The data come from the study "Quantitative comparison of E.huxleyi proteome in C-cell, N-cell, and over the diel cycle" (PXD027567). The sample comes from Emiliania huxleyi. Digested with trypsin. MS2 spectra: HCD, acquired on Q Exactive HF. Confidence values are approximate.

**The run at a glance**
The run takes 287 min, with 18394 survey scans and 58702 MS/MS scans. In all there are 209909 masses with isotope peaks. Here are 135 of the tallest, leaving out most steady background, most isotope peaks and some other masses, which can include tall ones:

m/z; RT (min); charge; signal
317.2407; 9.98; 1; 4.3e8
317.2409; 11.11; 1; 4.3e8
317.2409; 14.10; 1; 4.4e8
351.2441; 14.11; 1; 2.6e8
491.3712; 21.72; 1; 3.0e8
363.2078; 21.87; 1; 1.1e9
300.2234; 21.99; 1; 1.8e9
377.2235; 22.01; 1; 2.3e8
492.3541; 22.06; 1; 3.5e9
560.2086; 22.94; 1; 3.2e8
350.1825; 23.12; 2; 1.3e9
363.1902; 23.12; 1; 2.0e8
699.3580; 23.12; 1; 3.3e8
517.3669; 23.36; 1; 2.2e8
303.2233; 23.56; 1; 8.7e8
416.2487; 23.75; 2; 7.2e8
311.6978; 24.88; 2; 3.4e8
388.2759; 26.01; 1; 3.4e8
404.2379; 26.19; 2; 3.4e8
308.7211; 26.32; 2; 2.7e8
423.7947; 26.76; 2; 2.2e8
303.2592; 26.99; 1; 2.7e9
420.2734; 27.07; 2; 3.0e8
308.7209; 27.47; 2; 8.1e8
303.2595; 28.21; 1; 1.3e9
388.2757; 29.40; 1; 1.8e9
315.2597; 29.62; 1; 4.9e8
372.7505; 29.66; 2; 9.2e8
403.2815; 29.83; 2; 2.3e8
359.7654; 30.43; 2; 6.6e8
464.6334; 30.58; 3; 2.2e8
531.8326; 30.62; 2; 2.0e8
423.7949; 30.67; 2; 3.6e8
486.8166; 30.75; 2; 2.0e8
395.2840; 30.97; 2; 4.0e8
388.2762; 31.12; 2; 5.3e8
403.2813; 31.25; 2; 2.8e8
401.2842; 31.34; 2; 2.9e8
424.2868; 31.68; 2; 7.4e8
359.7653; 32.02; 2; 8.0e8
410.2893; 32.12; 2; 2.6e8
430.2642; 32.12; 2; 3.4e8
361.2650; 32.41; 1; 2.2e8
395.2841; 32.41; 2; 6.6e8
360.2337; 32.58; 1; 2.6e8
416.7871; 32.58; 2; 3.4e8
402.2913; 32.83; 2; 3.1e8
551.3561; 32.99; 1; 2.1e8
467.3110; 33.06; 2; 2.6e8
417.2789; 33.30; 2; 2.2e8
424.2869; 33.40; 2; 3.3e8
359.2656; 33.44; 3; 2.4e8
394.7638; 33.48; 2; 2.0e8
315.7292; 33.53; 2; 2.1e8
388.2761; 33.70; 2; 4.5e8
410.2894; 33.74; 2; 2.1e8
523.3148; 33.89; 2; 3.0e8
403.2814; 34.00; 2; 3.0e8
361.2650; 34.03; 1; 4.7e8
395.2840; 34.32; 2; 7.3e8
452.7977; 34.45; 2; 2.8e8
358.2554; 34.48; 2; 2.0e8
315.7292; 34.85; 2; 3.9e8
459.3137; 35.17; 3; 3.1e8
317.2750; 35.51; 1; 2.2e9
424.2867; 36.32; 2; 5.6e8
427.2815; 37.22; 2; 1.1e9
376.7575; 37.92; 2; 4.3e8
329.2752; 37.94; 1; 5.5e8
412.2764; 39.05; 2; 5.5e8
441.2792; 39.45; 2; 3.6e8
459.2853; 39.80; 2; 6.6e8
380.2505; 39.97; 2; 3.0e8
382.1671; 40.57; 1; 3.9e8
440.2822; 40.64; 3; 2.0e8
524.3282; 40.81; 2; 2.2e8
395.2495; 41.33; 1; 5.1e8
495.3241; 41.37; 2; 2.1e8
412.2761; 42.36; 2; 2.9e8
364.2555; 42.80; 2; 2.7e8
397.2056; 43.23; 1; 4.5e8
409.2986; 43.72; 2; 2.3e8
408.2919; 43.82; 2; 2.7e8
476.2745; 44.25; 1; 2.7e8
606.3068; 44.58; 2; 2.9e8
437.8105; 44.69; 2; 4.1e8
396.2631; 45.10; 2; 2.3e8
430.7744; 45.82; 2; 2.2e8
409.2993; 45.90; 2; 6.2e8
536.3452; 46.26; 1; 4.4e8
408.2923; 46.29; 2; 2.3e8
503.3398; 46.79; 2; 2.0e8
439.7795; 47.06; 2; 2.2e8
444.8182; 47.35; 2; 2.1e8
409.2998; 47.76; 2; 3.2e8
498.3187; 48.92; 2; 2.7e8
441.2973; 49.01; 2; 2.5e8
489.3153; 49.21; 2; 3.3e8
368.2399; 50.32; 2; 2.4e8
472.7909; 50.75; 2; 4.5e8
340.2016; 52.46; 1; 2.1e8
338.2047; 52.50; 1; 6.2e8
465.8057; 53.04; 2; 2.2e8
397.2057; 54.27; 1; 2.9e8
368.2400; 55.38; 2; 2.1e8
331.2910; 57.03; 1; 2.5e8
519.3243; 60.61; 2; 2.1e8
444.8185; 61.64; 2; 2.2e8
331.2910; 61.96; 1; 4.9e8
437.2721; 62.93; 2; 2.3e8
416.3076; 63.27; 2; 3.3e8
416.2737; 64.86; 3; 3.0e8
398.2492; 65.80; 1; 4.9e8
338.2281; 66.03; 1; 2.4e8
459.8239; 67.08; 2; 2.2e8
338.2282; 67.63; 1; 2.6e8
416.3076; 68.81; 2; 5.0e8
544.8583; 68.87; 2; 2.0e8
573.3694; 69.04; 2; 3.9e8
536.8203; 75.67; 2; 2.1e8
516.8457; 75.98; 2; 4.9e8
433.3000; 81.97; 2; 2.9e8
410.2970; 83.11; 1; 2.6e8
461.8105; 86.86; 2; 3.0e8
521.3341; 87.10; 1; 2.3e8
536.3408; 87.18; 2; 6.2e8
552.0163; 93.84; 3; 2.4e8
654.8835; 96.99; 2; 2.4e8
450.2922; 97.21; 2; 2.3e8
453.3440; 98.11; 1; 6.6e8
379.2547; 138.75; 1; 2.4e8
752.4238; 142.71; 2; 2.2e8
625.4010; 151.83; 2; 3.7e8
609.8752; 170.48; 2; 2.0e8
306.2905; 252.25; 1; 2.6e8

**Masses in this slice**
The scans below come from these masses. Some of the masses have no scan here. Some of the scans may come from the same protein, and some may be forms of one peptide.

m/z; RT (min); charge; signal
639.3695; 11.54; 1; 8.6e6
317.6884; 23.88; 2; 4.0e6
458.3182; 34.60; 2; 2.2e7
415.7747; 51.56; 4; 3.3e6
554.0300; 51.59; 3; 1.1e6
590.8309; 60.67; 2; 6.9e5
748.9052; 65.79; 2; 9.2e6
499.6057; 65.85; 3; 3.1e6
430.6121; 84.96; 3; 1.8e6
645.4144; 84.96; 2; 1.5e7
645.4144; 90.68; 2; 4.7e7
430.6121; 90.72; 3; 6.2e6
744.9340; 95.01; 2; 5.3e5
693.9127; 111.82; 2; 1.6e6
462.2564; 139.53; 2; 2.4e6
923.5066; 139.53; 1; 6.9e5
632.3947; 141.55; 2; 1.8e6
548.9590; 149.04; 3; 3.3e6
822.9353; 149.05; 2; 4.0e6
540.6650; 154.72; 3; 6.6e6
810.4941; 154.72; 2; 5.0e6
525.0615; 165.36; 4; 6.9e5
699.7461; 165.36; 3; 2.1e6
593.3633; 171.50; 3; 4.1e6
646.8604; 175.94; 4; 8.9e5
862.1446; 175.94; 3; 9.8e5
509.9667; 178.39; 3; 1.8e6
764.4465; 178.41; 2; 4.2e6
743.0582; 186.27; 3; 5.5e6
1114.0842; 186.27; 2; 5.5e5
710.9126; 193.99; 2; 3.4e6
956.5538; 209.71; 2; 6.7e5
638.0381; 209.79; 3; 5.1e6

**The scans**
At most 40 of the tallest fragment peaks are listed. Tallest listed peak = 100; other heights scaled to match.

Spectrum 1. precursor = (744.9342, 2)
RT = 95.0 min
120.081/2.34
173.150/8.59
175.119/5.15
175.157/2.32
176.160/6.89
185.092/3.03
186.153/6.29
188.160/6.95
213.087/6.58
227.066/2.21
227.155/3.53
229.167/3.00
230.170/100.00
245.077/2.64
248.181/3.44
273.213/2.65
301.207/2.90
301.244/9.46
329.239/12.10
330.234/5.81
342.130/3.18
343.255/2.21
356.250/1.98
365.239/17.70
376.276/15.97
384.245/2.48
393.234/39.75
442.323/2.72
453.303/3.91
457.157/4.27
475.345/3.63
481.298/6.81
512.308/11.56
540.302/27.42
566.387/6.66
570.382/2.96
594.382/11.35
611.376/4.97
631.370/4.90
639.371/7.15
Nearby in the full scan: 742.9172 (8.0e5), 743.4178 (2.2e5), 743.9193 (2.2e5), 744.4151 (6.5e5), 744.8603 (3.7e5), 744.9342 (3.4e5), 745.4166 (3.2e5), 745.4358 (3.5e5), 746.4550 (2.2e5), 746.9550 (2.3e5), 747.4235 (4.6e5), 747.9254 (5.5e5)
Call: none found

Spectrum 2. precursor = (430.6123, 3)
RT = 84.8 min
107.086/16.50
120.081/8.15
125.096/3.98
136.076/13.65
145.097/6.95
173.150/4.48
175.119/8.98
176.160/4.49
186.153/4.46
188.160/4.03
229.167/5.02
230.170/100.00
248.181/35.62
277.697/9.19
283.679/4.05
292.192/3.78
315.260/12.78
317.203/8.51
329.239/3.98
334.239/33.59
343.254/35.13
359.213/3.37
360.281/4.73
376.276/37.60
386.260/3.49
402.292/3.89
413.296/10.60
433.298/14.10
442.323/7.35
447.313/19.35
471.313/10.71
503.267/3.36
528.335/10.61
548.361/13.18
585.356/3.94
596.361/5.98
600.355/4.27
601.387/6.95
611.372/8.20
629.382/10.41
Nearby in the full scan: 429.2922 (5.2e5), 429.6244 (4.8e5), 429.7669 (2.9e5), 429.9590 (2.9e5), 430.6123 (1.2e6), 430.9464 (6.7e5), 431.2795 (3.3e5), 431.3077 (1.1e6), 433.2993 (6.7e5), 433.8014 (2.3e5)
Call: (tmt)-LQGTLTAK(tmt) (uncertain); or (tmt)-LQGTITAK(tmt) (uncertain)
From: Glycerol-3-phosphate dehydrogenase [NAD(+)] (EHUX00137_LOCUS27917, A0A6V2T3N7)
What each peak is for the first candidate: 376.276: y1, 447.313: y2, 548.361: y3, 343.254: b1, 471.313: b2, 528.335: b3, 629.382: b4, 611.372: b4-H2O, 315.260: a1, 601.387: a4, 230.170: whole tag

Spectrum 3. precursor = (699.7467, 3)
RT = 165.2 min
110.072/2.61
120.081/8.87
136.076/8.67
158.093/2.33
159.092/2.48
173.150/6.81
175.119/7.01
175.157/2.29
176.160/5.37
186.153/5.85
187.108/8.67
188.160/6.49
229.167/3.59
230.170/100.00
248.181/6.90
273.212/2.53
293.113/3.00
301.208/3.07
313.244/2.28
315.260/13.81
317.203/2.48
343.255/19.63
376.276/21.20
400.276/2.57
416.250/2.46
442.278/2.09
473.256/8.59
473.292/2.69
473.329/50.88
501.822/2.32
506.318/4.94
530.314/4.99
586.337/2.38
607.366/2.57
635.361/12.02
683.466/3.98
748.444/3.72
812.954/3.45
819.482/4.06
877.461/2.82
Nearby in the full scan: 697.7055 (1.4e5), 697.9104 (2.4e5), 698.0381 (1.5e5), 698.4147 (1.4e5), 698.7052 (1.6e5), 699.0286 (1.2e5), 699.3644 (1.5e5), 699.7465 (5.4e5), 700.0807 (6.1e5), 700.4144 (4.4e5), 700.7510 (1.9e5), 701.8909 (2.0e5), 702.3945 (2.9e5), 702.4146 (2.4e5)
Call: (tmt)-IYEIAFEGK(tmt)DPK(tmt) (secure)
From: Glycerol-3-phosphate dehydrogenase [NAD(+)] (EHUX00137_LOCUS27917, A0A6V2T3N7)
What each peak is: 376.276: y1, 473.329: y2, 501.822: y5++, 343.255: b1, 506.318: b2, 635.361: b3, 748.444: b4, 819.482: b5, 812.954: b10++, 315.260: a1, 607.366: a3, 293.113: int YE, 473.292: int K(tmt)D, 530.314: int GK(tmt)D, 120.081: imm(F), 136.076: imm(Y), 230.170: whole tag

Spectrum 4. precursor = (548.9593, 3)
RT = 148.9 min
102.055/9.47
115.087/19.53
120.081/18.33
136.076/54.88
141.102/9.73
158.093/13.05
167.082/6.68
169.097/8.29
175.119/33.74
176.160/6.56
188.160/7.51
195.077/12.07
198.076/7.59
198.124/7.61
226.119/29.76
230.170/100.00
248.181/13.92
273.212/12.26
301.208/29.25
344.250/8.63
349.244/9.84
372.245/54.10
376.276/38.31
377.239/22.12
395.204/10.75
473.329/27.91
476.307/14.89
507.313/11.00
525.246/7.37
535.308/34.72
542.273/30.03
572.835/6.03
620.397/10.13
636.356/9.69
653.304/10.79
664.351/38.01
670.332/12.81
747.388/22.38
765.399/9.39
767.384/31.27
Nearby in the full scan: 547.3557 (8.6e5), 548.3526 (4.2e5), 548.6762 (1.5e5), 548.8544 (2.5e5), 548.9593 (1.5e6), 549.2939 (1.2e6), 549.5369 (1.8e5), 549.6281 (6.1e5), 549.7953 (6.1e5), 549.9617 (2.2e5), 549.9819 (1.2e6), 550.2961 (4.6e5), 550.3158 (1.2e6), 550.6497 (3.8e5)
Call: (tmt)-AAYETLPQFGYR (secure)
From: Uncharacterized protein (EMIHUDRAFT_449195, R1F8V2)
What each peak is: 175.119: y1, 395.204: y3, 542.273: y4, 670.332: y5, 767.384: y6, 301.208: b1, 372.245: b2, 535.308: b3, 664.351: b4, 765.399: b5, 158.093: y1-NH3, 525.246: y4-NH3, 653.304: y5-NH3, 747.388: b5-H2O, 273.212: a1, 344.250: a2, 507.313: a3, 636.356: a4, 198.124: int PQ-CO, 226.119: int PQ, 102.055: imm(E), 120.081: imm(F), 136.076: imm(Y), 230.170: whole tag

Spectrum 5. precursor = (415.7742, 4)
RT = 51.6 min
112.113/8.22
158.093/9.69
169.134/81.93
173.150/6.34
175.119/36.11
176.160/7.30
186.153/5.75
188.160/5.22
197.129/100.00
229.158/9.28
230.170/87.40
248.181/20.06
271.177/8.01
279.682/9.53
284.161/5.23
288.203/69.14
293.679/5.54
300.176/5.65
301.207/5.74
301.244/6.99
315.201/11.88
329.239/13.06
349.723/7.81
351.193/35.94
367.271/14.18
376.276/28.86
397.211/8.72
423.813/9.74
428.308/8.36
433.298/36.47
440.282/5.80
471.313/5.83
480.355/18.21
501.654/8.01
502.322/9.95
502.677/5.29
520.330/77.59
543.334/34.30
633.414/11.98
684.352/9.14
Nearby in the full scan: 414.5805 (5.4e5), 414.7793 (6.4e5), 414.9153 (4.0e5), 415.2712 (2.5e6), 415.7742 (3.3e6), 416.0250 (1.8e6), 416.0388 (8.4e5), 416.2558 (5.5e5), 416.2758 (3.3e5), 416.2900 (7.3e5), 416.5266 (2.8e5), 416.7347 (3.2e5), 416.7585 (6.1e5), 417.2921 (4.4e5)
Call: (tmt)-AREDLIK(tmt)K(tmt) (secure)
From: Uncharacterized protein (EMIHUDRAFT_449195, R1F8V2)
What each peak is: 376.276: y1, 367.271: y2++, 423.813: y3++, 480.355: y4++, 301.207: b1, 229.158: b2++, 293.679: b3++, 351.193: b4++, 440.282: b2-NH3, 684.352: b4-NH3, 230.170: whole tag

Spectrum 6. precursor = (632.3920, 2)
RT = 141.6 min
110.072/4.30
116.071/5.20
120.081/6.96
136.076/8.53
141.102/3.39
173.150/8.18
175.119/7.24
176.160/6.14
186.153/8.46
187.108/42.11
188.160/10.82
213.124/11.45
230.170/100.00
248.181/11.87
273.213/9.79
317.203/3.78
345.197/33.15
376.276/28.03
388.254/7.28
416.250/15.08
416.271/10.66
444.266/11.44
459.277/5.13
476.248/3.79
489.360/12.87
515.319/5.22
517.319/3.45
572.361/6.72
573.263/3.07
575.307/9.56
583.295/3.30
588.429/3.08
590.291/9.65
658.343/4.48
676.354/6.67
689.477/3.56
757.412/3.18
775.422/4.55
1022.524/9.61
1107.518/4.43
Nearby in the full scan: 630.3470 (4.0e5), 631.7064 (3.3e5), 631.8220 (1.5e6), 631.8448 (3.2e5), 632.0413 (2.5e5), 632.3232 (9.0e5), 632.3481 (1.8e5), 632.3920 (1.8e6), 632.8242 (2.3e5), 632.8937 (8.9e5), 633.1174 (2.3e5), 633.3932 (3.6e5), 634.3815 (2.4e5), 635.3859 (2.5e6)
Call: (tmt)-DVMTVLK(tmt) (secure)
From: Glycerol-3-phosphate dehydrogenase [NAD(+)] (EHUX00137_LOCUS27917, A0A6V2T3N7)
What each peak is: 376.276: y1, 489.360: y2, 588.429: y3, 689.477: y4, 345.197: b1, 444.266: b2, 575.307: b3, 676.354: b4, 775.422: b5, 658.343: b4-H2O, 757.412: b5-H2O, 317.203: a1, 416.271: a2, 230.170: whole tag

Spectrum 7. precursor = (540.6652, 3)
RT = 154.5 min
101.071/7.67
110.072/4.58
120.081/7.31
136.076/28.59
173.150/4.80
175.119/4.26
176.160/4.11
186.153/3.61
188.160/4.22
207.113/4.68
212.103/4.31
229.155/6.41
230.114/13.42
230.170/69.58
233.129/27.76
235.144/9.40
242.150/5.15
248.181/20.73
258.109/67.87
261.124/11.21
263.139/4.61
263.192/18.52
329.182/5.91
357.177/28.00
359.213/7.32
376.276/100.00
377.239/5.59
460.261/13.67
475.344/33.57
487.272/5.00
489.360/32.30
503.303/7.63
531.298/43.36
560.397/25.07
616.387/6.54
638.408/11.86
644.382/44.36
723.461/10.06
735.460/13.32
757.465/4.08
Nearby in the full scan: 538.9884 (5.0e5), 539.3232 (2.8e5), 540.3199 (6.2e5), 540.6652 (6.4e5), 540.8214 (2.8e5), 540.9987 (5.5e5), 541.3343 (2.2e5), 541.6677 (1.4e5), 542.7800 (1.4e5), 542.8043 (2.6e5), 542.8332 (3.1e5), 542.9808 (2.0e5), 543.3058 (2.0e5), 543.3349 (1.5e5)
Call: (tmt)-ETALLQPYVK(tmt) (secure)
From: Uncharacterized protein (EMIHUDRAFT_449195, R1F8V2)
What each peak is: 376.276: y1, 475.344: y2, 638.408: y3, 735.460: y4, 359.213: b1, 460.261: b2, 531.298: b3, 644.382: b4, 757.465: b5, 503.303: a3, 616.387: a4, 233.129: int PY-CO, 235.144: int YV-CO, 242.150: int LQ, 261.124: int PY, 263.139: int YV, 101.071: imm(Q), 136.076: imm(Y), 230.170: whole tag

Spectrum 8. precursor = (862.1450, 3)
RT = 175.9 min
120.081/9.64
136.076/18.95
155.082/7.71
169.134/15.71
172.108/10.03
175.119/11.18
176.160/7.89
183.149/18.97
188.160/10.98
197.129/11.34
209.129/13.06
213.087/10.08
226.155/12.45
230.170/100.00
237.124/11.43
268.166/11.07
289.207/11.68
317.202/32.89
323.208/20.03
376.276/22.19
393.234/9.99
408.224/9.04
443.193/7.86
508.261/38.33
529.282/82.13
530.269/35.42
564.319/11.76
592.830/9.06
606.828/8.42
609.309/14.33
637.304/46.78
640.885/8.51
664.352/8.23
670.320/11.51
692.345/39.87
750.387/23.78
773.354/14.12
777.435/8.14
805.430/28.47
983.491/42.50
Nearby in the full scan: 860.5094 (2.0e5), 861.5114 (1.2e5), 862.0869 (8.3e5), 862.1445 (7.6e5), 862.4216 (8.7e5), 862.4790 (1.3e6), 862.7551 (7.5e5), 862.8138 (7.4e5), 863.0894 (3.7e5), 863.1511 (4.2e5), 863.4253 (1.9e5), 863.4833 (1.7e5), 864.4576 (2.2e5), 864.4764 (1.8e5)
Call: (tmt)-YDEIPVATADFAEAEK(tmt)K(tmt) (probable)
From: Uncharacterized protein (EMIHUDRAFT_449195, R1F8V2)
What each peak is: 376.276: y1, 640.885: y7++, 393.234: b1, 508.261: b2, 637.304: b3, 750.387: b4, 609.309: a3, 268.166: int PVA, 120.081: imm(F), 136.076: imm(Y), 230.170: whole tag

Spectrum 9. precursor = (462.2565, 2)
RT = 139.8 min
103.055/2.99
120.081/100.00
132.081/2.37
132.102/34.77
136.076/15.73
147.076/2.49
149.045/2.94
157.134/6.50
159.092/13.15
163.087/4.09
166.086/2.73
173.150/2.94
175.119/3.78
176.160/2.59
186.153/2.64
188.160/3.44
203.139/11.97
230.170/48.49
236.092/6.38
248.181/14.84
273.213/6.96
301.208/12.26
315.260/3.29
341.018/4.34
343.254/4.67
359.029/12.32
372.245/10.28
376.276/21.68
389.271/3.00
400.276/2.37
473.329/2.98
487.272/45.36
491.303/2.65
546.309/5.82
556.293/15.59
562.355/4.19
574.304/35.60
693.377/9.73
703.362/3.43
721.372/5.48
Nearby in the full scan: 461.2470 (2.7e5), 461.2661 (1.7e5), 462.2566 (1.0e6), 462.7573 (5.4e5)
Call: (tmt)-AADSFAL (secure)
From: Uncharacterized protein (EMIHUDRAFT_449195, R1F8V2)
What each peak is: 132.102: y1, 203.139: y2, 301.208: b1, 372.245: b2, 487.272: b3, 574.304: b4, 721.372: b5, 556.293: b4-H2O, 703.362: b5-H2O, 273.213: a1, 546.309: a4, 693.377: a5, 120.081: imm(F), 230.170: whole tag

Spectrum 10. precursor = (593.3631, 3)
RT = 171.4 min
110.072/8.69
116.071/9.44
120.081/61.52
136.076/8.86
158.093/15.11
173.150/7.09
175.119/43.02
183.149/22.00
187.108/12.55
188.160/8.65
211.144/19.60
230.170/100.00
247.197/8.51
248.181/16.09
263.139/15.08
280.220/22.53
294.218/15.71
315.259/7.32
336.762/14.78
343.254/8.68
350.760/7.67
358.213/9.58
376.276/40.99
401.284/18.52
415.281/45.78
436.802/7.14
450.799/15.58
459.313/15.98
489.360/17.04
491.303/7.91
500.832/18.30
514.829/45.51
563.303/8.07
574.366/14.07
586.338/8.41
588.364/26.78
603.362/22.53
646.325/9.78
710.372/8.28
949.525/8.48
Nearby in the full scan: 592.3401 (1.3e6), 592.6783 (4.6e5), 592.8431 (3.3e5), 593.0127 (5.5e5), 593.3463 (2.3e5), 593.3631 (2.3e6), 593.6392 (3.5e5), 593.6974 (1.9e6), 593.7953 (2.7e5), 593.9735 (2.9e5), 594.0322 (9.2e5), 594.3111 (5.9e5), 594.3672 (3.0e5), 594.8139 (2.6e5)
Call: (tmt)-K(tmt)LEAQFPLFAR (secure)
From: Glycerol-3-phosphate dehydrogenase [NAD(+)] (EHUX00137_LOCUS27917, A0A6V2T3N7)
What each peak is: 175.119: y1, 603.362: y5, 949.525: y8, 294.218: b1++, 350.760: b2++, 415.281: b3++, 450.799: b4++, 514.829: b5++, 588.364: b6++, 158.093: y1-NH3, 586.338: y5-NH3, 183.149: int PL-CO, 211.144: int PL, 358.213: int FPL, 120.081: imm(F), 230.170: whole tag

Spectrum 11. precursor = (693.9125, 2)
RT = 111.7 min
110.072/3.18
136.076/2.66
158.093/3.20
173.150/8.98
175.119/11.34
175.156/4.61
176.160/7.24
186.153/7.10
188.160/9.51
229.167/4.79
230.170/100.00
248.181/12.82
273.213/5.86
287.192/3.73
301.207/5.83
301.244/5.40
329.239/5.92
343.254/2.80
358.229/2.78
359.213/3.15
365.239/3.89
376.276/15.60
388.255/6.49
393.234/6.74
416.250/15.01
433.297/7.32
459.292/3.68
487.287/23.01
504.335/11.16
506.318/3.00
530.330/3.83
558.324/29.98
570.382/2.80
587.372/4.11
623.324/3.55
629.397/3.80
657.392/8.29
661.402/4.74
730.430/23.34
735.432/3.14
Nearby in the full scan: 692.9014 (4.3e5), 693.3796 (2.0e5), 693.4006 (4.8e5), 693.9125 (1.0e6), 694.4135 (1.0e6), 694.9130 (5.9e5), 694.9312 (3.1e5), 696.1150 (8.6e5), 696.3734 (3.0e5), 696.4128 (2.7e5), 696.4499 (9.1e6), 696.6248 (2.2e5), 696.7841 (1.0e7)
Call: (tmt)-AWAVARLSQR (uncertain)
From: Albumin (ALB, P02768, Homo sapiens), a common contaminant, if the peptide is right
What each peak is: 175.119: y1, 730.430: y6, 301.207: b1, 487.287: b2, 558.324: b3, 657.392: b4, 158.093: y1-NH3, 273.213: a1, 459.292: a2, 530.330: a3, 629.397: a4, 230.170: whole tag

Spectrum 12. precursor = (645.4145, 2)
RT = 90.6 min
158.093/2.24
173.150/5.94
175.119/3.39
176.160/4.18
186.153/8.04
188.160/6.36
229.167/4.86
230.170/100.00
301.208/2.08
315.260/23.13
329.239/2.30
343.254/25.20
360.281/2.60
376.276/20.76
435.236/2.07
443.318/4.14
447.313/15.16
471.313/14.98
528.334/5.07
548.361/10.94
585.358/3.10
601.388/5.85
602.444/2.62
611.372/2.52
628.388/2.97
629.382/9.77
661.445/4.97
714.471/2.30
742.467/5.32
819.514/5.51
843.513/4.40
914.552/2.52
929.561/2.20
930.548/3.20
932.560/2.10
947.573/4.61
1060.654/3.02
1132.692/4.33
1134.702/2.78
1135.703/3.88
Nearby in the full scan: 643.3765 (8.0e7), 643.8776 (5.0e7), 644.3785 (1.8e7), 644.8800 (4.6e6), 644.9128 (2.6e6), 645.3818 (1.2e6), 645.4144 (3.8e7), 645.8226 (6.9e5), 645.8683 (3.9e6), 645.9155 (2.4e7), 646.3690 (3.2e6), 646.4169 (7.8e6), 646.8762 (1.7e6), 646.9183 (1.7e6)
Call: (tmt)-LQGTLTAK(tmt) (uncertain); or (tmt)-LQGTITAK(tmt) (uncertain)
From: Glycerol-3-phosphate dehydrogenase [NAD(+)] (EHUX00137_LOCUS27917, A0A6V2T3N7)
What each peak is for the first candidate: 376.276: y1, 447.313: y2, 548.361: y3, 661.445: y4, 819.514: y6, 947.573: y7, 343.254: b1, 471.313: b2, 528.334: b3, 629.382: b4, 742.467: b5, 843.513: b6, 914.552: b7, 929.561: y7-H2O, 930.548: y7-NH3, 611.372: b4-H2O, 315.260: a1, 443.318: a2, 601.388: a4, 714.471: a5, 230.170: whole tag

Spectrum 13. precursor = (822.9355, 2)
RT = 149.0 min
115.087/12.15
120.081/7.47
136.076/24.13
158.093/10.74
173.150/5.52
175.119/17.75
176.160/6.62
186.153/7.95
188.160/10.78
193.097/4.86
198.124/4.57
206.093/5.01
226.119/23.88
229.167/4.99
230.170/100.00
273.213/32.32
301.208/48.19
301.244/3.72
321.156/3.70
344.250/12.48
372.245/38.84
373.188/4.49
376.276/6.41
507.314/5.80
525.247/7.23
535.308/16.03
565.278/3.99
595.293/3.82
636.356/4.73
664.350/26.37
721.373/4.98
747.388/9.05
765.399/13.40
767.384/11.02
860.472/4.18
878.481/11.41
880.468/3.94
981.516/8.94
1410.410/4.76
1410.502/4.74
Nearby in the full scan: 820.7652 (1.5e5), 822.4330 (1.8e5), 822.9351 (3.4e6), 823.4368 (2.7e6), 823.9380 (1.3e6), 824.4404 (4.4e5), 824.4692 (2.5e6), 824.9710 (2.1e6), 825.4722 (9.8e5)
Same neutral mass as scan 4, in a different charge state and at about the same time. Shared peaks include that scan's b1, b2, b3, b4, b5, y1 and y6.
Call: (tmt)-AAYETLPQFGYR (secure)
From: Uncharacterized protein (EMIHUDRAFT_449195, R1F8V2)
What each peak is: 175.119: y1, 767.384: y6, 880.468: y7, 981.516: y8, 301.208: b1, 372.245: b2, 535.308: b3, 664.350: b4, 765.399: b5, 878.481: b6, 158.093: y1-NH3, 321.156: y2-NH3, 525.247: y4-NH3, 747.388: b5-H2O, 860.472: b6-H2O, 273.213: a1, 344.250: a2, 507.314: a3, 636.356: a4, 198.124: int PQ-CO, 226.119: int PQ, 373.188: int PQF, 120.081: imm(F), 136.076: imm(Y), 230.170: whole tag

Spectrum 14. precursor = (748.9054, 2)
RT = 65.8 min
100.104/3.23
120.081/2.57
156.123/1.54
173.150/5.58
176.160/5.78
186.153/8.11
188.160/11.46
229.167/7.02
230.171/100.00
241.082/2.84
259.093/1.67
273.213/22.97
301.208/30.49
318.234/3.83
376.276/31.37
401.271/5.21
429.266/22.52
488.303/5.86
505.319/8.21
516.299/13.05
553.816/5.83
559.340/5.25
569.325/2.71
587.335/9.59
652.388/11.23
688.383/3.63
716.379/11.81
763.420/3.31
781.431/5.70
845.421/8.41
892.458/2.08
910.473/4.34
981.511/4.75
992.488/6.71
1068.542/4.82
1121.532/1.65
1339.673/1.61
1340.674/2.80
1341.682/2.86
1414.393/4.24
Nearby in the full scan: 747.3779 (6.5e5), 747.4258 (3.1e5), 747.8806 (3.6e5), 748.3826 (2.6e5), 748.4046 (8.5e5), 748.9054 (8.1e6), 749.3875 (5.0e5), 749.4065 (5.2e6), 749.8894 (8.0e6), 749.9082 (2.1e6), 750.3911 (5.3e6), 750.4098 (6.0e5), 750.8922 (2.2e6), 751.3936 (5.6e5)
Call: (tmt)-AQSAEEFEK(tmt) (secure)
From: Uncharacterized protein (EMIHUDRAFT_449195, R1F8V2)
What each peak is: 376.276: y1, 505.319: y2, 652.388: y3, 781.431: y4, 910.473: y5, 981.511: y6, 1068.542: y7, 301.208: b1, 429.266: b2, 516.299: b3, 587.335: b4, 716.379: b5, 845.421: b6, 992.488: b7, 1121.532: b8, 763.420: y4-H2O, 892.458: y5-H2O, 569.325: b4-H2O, 273.213: a1, 401.271: a2, 488.303: a3, 559.340: a4, 688.383: a5, 241.082: int EE-H2O, 259.093: int EE, 120.081: imm(F), 230.171: whole tag

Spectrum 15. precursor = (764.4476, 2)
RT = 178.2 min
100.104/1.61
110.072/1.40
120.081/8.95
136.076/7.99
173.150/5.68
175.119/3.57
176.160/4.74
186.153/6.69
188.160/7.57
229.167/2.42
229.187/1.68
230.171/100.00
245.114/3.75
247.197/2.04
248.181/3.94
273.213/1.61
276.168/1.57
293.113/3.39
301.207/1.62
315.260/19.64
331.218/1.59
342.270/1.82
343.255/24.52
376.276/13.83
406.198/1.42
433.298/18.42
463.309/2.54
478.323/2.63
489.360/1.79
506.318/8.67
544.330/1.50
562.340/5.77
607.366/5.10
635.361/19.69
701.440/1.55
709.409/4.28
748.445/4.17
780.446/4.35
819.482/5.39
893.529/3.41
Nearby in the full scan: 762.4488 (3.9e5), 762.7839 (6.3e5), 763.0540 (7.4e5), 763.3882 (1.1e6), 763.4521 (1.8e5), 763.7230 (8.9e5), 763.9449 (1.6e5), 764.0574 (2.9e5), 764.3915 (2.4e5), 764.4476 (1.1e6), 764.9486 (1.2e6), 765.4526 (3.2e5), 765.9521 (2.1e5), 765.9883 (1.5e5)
Against scan 3, this peptide measures about 569.34 Da lighter. Shared peaks include that scan's b1, b2, b3, b4, b5 and y1.
Call: (tmt)-IYEIAFEGK(tmt) (secure)
From: Glycerol-3-phosphate dehydrogenase [NAD(+)] (EHUX00137_LOCUS27917, A0A6V2T3N7)
What each peak is: 376.276: y1, 433.298: y2, 562.340: y3, 709.409: y4, 780.446: y5, 893.529: y6, 343.255: b1, 506.318: b2, 635.361: b3, 748.445: b4, 819.482: b5, 544.330: y3-H2O, 315.260: a1, 478.323: a2, 607.366: a3, 293.113: int YE, 406.198: int YEI, 120.081: imm(F), 136.076: imm(Y), 230.171: whole tag

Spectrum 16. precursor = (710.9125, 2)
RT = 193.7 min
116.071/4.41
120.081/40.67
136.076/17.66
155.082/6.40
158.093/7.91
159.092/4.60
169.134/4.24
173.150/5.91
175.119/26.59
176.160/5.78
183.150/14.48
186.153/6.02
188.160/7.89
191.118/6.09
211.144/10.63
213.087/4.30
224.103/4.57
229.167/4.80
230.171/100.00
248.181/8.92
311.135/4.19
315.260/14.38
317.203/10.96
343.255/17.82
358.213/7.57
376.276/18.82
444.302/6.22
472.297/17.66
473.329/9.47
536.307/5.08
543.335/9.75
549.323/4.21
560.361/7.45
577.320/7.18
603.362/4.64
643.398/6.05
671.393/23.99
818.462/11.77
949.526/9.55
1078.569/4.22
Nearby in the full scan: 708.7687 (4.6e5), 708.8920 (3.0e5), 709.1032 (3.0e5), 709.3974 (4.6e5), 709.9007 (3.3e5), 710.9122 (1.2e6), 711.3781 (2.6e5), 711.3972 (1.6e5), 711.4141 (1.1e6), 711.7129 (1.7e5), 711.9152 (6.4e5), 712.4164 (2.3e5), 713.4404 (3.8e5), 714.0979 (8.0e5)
Against scan 10, this peptide measures about 357.26 Da lighter. Recurring here: that scan's y1, y5 and y8.
Call: (tmt)-LEAQFPLFAR (secure)
From: Glycerol-3-phosphate dehydrogenase [NAD(+)] (EHUX00137_LOCUS27917, A0A6V2T3N7)
What each peak is: 175.119: y1, 603.362: y5, 949.526: y8, 1078.569: y9, 343.255: b1, 472.297: b2, 543.335: b3, 671.393: b4, 818.462: b5, 158.093: y1-NH3, 315.260: a1, 444.302: a2, 643.398: a4, 358.213: int FPL, 120.081: imm(F), 230.171: whole tag

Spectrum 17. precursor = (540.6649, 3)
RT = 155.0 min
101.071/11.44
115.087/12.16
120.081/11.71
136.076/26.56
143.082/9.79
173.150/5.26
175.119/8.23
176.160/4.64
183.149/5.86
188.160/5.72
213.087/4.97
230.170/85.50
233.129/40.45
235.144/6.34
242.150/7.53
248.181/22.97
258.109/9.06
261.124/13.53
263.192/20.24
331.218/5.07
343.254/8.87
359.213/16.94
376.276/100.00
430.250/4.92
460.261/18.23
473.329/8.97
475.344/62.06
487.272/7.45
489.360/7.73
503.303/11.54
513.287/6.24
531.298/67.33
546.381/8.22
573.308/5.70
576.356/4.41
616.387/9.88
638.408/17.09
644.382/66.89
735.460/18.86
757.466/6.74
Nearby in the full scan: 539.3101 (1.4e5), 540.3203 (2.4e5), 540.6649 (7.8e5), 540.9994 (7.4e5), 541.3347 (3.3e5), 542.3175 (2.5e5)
The same precursor as scan 7. Shared peaks include that scan's b2, b3, b4, b5, y1, y2, y3 and y4.
Call: (tmt)-ETALLQPYVK(tmt) (secure)
From: Uncharacterized protein (EMIHUDRAFT_449195, R1F8V2)
What each peak is: 376.276: y1, 475.344: y2, 638.408: y3, 735.460: y4, 359.213: b1, 460.261: b2, 531.298: b3, 644.382: b4, 757.466: b5, 513.287: b3-H2O, 331.218: a1, 503.303: a3, 616.387: a4, 233.129: int PY-CO, 242.150: int LQ, 261.124: int PY, 101.071: imm(Q), 136.076: imm(Y), 230.170: whole tag

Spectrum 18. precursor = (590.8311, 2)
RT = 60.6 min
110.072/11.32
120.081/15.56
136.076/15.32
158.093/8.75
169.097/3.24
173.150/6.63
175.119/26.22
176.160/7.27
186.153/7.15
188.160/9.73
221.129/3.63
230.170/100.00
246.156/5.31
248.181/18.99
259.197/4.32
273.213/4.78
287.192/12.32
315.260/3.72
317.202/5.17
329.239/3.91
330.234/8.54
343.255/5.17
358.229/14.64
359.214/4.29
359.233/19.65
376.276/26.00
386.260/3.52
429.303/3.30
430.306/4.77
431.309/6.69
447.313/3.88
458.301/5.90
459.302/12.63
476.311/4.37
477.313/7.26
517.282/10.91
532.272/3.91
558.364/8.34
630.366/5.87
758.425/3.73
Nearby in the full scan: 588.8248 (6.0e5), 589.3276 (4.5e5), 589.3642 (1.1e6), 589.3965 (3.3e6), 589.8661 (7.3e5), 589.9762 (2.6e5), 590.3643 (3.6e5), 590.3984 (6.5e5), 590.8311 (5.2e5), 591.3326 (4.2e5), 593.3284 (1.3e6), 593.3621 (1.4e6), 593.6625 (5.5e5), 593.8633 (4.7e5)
Call: (tmt)-GTELQTFR (favoured)
From: Uncharacterized protein (EMIHUDRAFT_66059, R1DXG7), if the peptide is right
What each peak is: 175.119: y1, 287.192: b1, 517.282: b3, 630.366: b4, 758.425: b5, 158.093: y1-NH3, 259.197: a1, 120.081: imm(F), 230.170: whole tag

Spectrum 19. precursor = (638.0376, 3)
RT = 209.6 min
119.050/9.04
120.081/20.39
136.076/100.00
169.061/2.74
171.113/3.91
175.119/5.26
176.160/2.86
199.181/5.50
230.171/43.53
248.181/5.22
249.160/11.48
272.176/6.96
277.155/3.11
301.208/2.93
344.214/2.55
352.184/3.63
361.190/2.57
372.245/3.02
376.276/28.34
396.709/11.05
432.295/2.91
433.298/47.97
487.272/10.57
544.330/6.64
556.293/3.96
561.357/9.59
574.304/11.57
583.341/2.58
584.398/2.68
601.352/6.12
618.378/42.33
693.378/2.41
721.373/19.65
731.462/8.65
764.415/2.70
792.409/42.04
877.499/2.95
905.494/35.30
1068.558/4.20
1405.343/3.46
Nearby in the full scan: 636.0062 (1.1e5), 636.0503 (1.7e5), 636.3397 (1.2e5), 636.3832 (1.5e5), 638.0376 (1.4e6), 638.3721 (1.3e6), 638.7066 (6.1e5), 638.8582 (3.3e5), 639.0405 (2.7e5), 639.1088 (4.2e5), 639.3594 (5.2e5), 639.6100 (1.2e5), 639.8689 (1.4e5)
Against scan 9, this peptide measures about 988.59 Da heavier. The peaks in common include scan 9's b1, b2, b3, b4 and b5.
Call: (tmt)-AADSFALYIIGQGK(tmt) (secure)
From: Uncharacterized protein (EMIHUDRAFT_449195, R1F8V2)
What each peak is: 376.276: y1, 433.298: y2, 561.357: y3, 618.378: y4, 731.462: y5, 301.208: b1, 372.245: b2, 487.272: b3, 574.304: b4, 721.373: b5, 792.409: b6, 905.494: b7, 1068.558: b8, 544.330: y3-NH3, 601.352: y4-NH3, 556.293: b4-H2O, 693.378: a5, 764.415: a6, 877.499: a7, 171.113: int IG, 249.160: int LY-CO, 277.155: int LY, 120.081: imm(F), 136.076: imm(Y), 230.171: whole tag

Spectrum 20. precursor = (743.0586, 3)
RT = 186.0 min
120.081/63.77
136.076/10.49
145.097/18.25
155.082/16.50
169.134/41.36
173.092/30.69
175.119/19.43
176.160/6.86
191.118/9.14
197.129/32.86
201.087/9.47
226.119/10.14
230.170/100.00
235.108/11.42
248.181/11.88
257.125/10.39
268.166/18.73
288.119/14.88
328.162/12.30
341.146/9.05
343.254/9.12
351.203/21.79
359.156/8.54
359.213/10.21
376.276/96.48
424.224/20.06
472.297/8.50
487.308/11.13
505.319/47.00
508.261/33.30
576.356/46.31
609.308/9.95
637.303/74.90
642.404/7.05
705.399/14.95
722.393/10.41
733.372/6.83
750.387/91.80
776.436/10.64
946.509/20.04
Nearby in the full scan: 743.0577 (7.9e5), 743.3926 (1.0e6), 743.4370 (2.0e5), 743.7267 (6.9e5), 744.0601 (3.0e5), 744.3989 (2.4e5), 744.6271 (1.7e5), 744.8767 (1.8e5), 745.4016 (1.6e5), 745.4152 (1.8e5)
Relative to scan 8, this peptide measures about 357.26 Da lighter. The peaks in common include scan 8's b2, b3, b4 and y1.
Call: (tmt)-YDEIPVATADFAEAEK(tmt) (secure)
From: Uncharacterized protein (EMIHUDRAFT_449195, R1F8V2)
What each peak is: 376.276: y1, 505.319: y2, 576.356: y3, 705.399: y4, 776.436: y5, 508.261: b2, 637.303: b3, 750.387: b4, 946.509: b6, 487.308: y2-H2O, 609.308: a3, 722.393: a4, 145.097: int AT-CO, 155.082: int AT-H2O, 169.134: int PV-CO, 173.092: int AT, 197.129: int PV, 201.087: int AE, 268.166: int PVA, 288.119: int TAD, 359.156: int ATAD, 120.081: imm(F), 136.076: imm(Y), 230.170: whole tag

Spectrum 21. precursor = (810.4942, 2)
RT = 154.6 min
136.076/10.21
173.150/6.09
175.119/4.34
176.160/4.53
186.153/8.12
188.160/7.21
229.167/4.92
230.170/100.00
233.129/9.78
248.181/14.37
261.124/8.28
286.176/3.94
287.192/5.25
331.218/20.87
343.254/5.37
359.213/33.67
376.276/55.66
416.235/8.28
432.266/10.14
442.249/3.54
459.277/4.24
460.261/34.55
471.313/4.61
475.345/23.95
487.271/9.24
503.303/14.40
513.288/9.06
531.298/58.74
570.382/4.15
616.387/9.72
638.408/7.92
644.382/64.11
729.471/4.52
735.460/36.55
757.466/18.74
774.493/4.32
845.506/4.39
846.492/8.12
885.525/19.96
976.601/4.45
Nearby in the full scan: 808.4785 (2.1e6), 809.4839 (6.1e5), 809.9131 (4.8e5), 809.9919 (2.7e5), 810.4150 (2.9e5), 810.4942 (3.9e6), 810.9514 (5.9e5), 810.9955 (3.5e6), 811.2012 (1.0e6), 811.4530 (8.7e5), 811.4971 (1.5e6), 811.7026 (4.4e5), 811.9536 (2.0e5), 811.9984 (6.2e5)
The same neutral mass as scan 7, at another charge and at about the same time. Recurring here: scan 7's b2, b3, b4, b5, y1, y2, y3 and y4.
Call: (tmt)-ETALLQPYVK(tmt) (secure)
From: Uncharacterized protein (EMIHUDRAFT_449195, R1F8V2)
What each peak is: 376.276: y1, 475.345: y2, 638.408: y3, 735.460: y4, 432.266: y5++, 976.601: y6, 359.213: b1, 460.261: b2, 531.298: b3, 644.382: b4, 757.466: b5, 885.525: b6, 846.492: y5-NH3, 442.249: b2-H2O, 513.288: b3-H2O, 331.218: a1, 503.303: a3, 616.387: a4, 729.471: a5, 233.129: int PY-CO, 261.124: int PY, 286.176: int TAL, 136.076: imm(Y), 230.170: whole tag

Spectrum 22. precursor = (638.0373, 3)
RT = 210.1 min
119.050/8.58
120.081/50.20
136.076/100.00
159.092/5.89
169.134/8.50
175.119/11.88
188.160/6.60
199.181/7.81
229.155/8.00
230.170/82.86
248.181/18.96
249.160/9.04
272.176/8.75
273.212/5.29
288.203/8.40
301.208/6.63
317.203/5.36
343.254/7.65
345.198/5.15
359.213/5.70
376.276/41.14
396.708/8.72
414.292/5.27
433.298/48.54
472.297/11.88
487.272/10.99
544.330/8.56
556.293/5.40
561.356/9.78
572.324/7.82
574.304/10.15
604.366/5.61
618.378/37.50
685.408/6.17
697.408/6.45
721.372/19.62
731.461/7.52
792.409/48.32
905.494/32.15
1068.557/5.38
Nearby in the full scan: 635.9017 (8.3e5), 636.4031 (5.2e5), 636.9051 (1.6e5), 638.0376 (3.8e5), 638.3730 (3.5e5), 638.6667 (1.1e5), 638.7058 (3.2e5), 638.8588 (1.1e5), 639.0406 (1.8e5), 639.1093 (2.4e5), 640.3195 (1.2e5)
The same precursor as scan 19. Recurring here: that scan's b6, b7, b8, y1, y2, y3, y4 and y5.
Call: (tmt)-AADSFALYIIGQGK(tmt) (secure)
From: Uncharacterized protein (EMIHUDRAFT_449195, R1F8V2)
What each peak is: 376.276: y1, 433.298: y2, 561.356: y3, 618.378: y4, 731.461: y5, 301.208: b1, 487.272: b3, 574.304: b4, 721.372: b5, 792.409: b6, 905.494: b7, 1068.557: b8, 544.330: y3-NH3, 556.293: b4-H2O, 273.212: a1, 120.081: imm(F), 136.076: imm(Y), 230.170: whole tag

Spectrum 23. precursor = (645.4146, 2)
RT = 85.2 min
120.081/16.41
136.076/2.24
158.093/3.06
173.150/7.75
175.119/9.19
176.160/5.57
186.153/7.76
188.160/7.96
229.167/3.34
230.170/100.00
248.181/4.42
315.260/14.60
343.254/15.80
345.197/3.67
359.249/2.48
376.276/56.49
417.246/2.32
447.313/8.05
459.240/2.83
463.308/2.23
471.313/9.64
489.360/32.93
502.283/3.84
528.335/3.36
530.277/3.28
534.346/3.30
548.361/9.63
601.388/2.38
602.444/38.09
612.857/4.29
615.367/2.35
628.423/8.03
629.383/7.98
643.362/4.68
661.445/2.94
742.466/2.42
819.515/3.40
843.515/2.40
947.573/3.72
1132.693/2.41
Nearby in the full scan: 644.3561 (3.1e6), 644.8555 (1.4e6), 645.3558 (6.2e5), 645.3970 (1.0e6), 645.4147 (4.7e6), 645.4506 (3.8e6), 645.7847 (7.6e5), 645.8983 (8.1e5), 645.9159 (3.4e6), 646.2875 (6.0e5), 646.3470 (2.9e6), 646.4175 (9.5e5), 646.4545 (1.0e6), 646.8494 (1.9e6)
Call: (tmt)-LQGTLTAK(tmt) (uncertain); or (tmt)-LQGTITAK(tmt) (uncertain)
From: Glycerol-3-phosphate dehydrogenase [NAD(+)] (EHUX00137_LOCUS27917, A0A6V2T3N7)
What each peak is for the first candidate: 376.276: y1, 447.313: y2, 548.361: y3, 661.445: y4, 819.515: y6, 947.573: y7, 343.254: b1, 471.313: b2, 528.335: b3, 629.383: b4, 742.466: b5, 843.515: b6, 359.249: y1-NH3, 315.260: a1, 601.388: a4, 230.170: whole tag

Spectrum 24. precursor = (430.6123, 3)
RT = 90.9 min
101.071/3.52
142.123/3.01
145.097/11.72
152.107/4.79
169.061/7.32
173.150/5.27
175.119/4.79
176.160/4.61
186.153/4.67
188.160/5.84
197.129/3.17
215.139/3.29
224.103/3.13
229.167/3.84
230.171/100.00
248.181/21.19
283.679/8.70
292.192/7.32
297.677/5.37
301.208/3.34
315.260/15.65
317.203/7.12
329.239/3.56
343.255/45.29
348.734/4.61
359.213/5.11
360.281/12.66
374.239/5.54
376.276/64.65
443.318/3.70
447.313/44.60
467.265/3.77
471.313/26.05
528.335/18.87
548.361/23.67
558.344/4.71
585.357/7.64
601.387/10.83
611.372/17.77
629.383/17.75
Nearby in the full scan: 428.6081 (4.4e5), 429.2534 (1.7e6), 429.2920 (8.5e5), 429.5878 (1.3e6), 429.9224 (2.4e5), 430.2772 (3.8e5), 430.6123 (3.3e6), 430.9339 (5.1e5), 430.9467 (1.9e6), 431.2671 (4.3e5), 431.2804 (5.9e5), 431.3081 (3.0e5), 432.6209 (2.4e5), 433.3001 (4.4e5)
Call: (tmt)-LQGTLTAK(tmt) (uncertain); or (tmt)-LQGTITAK(tmt) (uncertain)
From: Glycerol-3-phosphate dehydrogenase [NAD(+)] (EHUX00137_LOCUS27917, A0A6V2T3N7)
What each peak is for the first candidate: 376.276: y1, 447.313: y2, 548.361: y3, 343.255: b1, 471.313: b2, 528.335: b3, 629.383: b4, 611.372: b4-H2O, 315.260: a1, 443.318: a2, 601.387: a4, 197.129: int TL-H2O, 215.139: int TL, 101.071: imm(Q), 230.171: whole tag

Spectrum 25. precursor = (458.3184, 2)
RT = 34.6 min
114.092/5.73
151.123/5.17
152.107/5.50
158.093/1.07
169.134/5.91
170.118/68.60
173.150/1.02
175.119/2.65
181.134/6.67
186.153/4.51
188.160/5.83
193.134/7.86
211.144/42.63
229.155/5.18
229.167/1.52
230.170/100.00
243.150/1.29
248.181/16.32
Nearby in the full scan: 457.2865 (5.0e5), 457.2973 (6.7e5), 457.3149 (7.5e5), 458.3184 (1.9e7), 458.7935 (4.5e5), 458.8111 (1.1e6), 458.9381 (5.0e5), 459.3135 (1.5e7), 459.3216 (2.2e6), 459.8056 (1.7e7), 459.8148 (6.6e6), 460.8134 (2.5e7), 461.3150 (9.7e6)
Call: unassigned

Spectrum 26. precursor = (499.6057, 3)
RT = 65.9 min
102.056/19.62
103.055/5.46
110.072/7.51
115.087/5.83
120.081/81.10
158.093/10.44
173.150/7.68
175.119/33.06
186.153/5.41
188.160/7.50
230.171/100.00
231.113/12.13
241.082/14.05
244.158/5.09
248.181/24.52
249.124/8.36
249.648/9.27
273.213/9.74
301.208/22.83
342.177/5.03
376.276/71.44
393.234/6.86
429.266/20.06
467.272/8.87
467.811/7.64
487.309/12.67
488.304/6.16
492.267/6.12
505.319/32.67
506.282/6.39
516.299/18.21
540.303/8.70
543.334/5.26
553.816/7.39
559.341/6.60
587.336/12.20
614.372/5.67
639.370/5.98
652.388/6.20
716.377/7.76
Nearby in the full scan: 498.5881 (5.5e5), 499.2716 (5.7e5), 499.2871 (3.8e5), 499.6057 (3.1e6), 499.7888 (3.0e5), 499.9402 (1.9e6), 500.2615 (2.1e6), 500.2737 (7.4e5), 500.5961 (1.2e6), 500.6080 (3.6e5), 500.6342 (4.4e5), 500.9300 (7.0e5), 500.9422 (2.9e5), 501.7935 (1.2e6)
The same neutral mass as scan 14, at another charge and at about the same time. Recurring here: that scan's b1, b2, b3, b4, b5, y1, y2 and y3.
Call: (tmt)-AQSAEEFEK(tmt) (secure)
From: Uncharacterized protein (EMIHUDRAFT_449195, R1F8V2)
What each peak is: 376.276: y1, 505.319: y2, 652.388: y3, 301.208: b1, 429.266: b2, 516.299: b3, 587.336: b4, 716.377: b5, 487.309: y2-H2O, 244.158: y2-H2O++, 273.213: a1, 488.304: a3, 559.341: a4, 102.056: imm(E), 120.081: imm(F), 230.171: whole tag

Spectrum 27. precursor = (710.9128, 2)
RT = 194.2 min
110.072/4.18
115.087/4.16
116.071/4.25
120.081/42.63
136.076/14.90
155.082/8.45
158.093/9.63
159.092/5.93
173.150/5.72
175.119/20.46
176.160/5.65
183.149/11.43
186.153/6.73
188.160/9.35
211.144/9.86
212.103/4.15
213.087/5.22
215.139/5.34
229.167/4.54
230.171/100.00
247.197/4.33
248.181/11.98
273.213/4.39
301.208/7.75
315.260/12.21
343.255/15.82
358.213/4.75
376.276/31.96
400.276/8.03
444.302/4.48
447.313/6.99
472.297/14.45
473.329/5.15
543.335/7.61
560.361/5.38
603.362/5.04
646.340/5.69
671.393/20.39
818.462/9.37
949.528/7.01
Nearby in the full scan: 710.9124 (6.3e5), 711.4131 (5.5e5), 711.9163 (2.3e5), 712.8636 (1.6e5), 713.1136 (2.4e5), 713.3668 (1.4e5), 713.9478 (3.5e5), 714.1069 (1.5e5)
Same precursor as scan 16. The peaks in common include that scan's b1, b2, b3, b4, b5, y1, y5 and y8.
Call: (tmt)-LEAQFPLFAR (secure)
From: Glycerol-3-phosphate dehydrogenase [NAD(+)] (EHUX00137_LOCUS27917, A0A6V2T3N7)
What each peak is: 175.119: y1, 603.362: y5, 949.528: y8, 343.255: b1, 472.297: b2, 543.335: b3, 671.393: b4, 818.462: b5, 158.093: y1-NH3, 315.260: a1, 444.302: a2, 358.213: int FPL, 120.081: imm(F), 230.171: whole tag

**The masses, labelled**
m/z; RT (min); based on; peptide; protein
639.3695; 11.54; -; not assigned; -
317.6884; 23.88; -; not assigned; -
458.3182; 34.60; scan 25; not assigned; -
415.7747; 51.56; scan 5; (tmt)-AREDLIK(tmt)K(tmt); Uncharacterized protein (R1F8V2)
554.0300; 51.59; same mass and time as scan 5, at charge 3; (tmt)-AREDLIK(tmt)K(tmt); Uncharacterized protein (R1F8V2)
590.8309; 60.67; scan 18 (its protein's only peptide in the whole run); (tmt)-GTELQTFR (uncertain); Uncharacterized protein (R1DXG7), if the peptide is right (rests on one peptide)
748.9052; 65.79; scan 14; (tmt)-AQSAEEFEK(tmt); Uncharacterized protein (R1F8V2)
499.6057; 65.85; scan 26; (tmt)-AQSAEEFEK(tmt); Uncharacterized protein (R1F8V2)
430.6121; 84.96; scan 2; (tmt)-LQGTLTAK(tmt) (I or L uncertain); Glycerol-3-phosphate dehydrogenase [NAD(+)] (A0A6V2T3N7)
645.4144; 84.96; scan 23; (tmt)-LQGTLTAK(tmt) (I or L uncertain); Glycerol-3-phosphate dehydrogenase [NAD(+)] (A0A6V2T3N7)
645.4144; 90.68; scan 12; (tmt)-LQGTLTAK(tmt) (I or L uncertain); Glycerol-3-phosphate dehydrogenase [NAD(+)] (A0A6V2T3N7)
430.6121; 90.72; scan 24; (tmt)-LQGTLTAK(tmt) (I or L uncertain); Glycerol-3-phosphate dehydrogenase [NAD(+)] (A0A6V2T3N7)
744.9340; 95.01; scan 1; not assigned; -
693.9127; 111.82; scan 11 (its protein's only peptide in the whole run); (tmt)-AWAVARLSQR (uncertain); ALB of Homo sapiens, a contaminant, if the peptide is right (rests on one peptide)
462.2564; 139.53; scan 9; (tmt)-AADSFAL; Uncharacterized protein (R1F8V2)
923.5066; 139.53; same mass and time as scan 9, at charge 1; (tmt)-AADSFAL; Uncharacterized protein (R1F8V2)
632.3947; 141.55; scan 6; (tmt)-DVMTVLK(tmt); Glycerol-3-phosphate dehydrogenase [NAD(+)] (A0A6V2T3N7)
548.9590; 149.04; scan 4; (tmt)-AAYETLPQFGYR; Uncharacterized protein (R1F8V2)
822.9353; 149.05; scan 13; (tmt)-AAYETLPQFGYR; Uncharacterized protein (R1F8V2)
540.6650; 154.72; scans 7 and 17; (tmt)-ETALLQPYVK(tmt); Uncharacterized protein (R1F8V2)
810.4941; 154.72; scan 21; (tmt)-ETALLQPYVK(tmt); Uncharacterized protein (R1F8V2)
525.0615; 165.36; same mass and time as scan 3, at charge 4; (tmt)-IYEIAFEGK(tmt)DPK(tmt); Glycerol-3-phosphate dehydrogenase [NAD(+)] (A0A6V2T3N7)
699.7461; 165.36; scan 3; (tmt)-IYEIAFEGK(tmt)DPK(tmt); Glycerol-3-phosphate dehydrogenase [NAD(+)] (A0A6V2T3N7)
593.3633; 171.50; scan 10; (tmt)-K(tmt)LEAQFPLFAR; Glycerol-3-phosphate dehydrogenase [NAD(+)] (A0A6V2T3N7)
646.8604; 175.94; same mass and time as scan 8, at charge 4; (tmt)-YDEIPVATADFAEAEK(tmt)K(tmt); Uncharacterized protein (R1F8V2)
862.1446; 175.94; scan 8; (tmt)-YDEIPVATADFAEAEK(tmt)K(tmt); Uncharacterized protein (R1F8V2)
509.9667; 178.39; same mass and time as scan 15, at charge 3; (tmt)-IYEIAFEGK(tmt); Glycerol-3-phosphate dehydrogenase [NAD(+)] (A0A6V2T3N7)
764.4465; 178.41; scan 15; (tmt)-IYEIAFEGK(tmt); Glycerol-3-phosphate dehydrogenase [NAD(+)] (A0A6V2T3N7)
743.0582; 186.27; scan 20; (tmt)-YDEIPVATADFAEAEK(tmt); Uncharacterized protein (R1F8V2)
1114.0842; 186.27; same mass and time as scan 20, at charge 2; (tmt)-YDEIPVATADFAEAEK(tmt); Uncharacterized protein (R1F8V2)
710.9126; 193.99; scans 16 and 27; (tmt)-LEAQFPLFAR; Glycerol-3-phosphate dehydrogenase [NAD(+)] (A0A6V2T3N7)
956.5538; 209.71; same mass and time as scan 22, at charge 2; (tmt)-AADSFALYIIGQGK(tmt); Uncharacterized protein (R1F8V2)
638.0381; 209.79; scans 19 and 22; (tmt)-AADSFALYIIGQGK(tmt); Uncharacterized protein (R1F8V2)

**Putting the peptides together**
- Scans 2, 3, 6, 10, 12, 15, 16, 23, 24 and 27: 6 peptides of Glycerol-3-phosphate dehydrogenase [NAD(+)] (EHUX00137_LOCUS27917, A0A6V2T3N7). These scans cover residues 316-330 and 333-355 of its 360 residues.
- Scans 4, 5, 7, 8, 9, 13, 14, 17, 19, 20, 21, 22 and 26: 8 peptides of Uncharacterized protein (EMIHUDRAFT_449195, R1F8V2). These scans cover residues 45-61, 64-81, 86-108 and 124-135 of its 205 residues.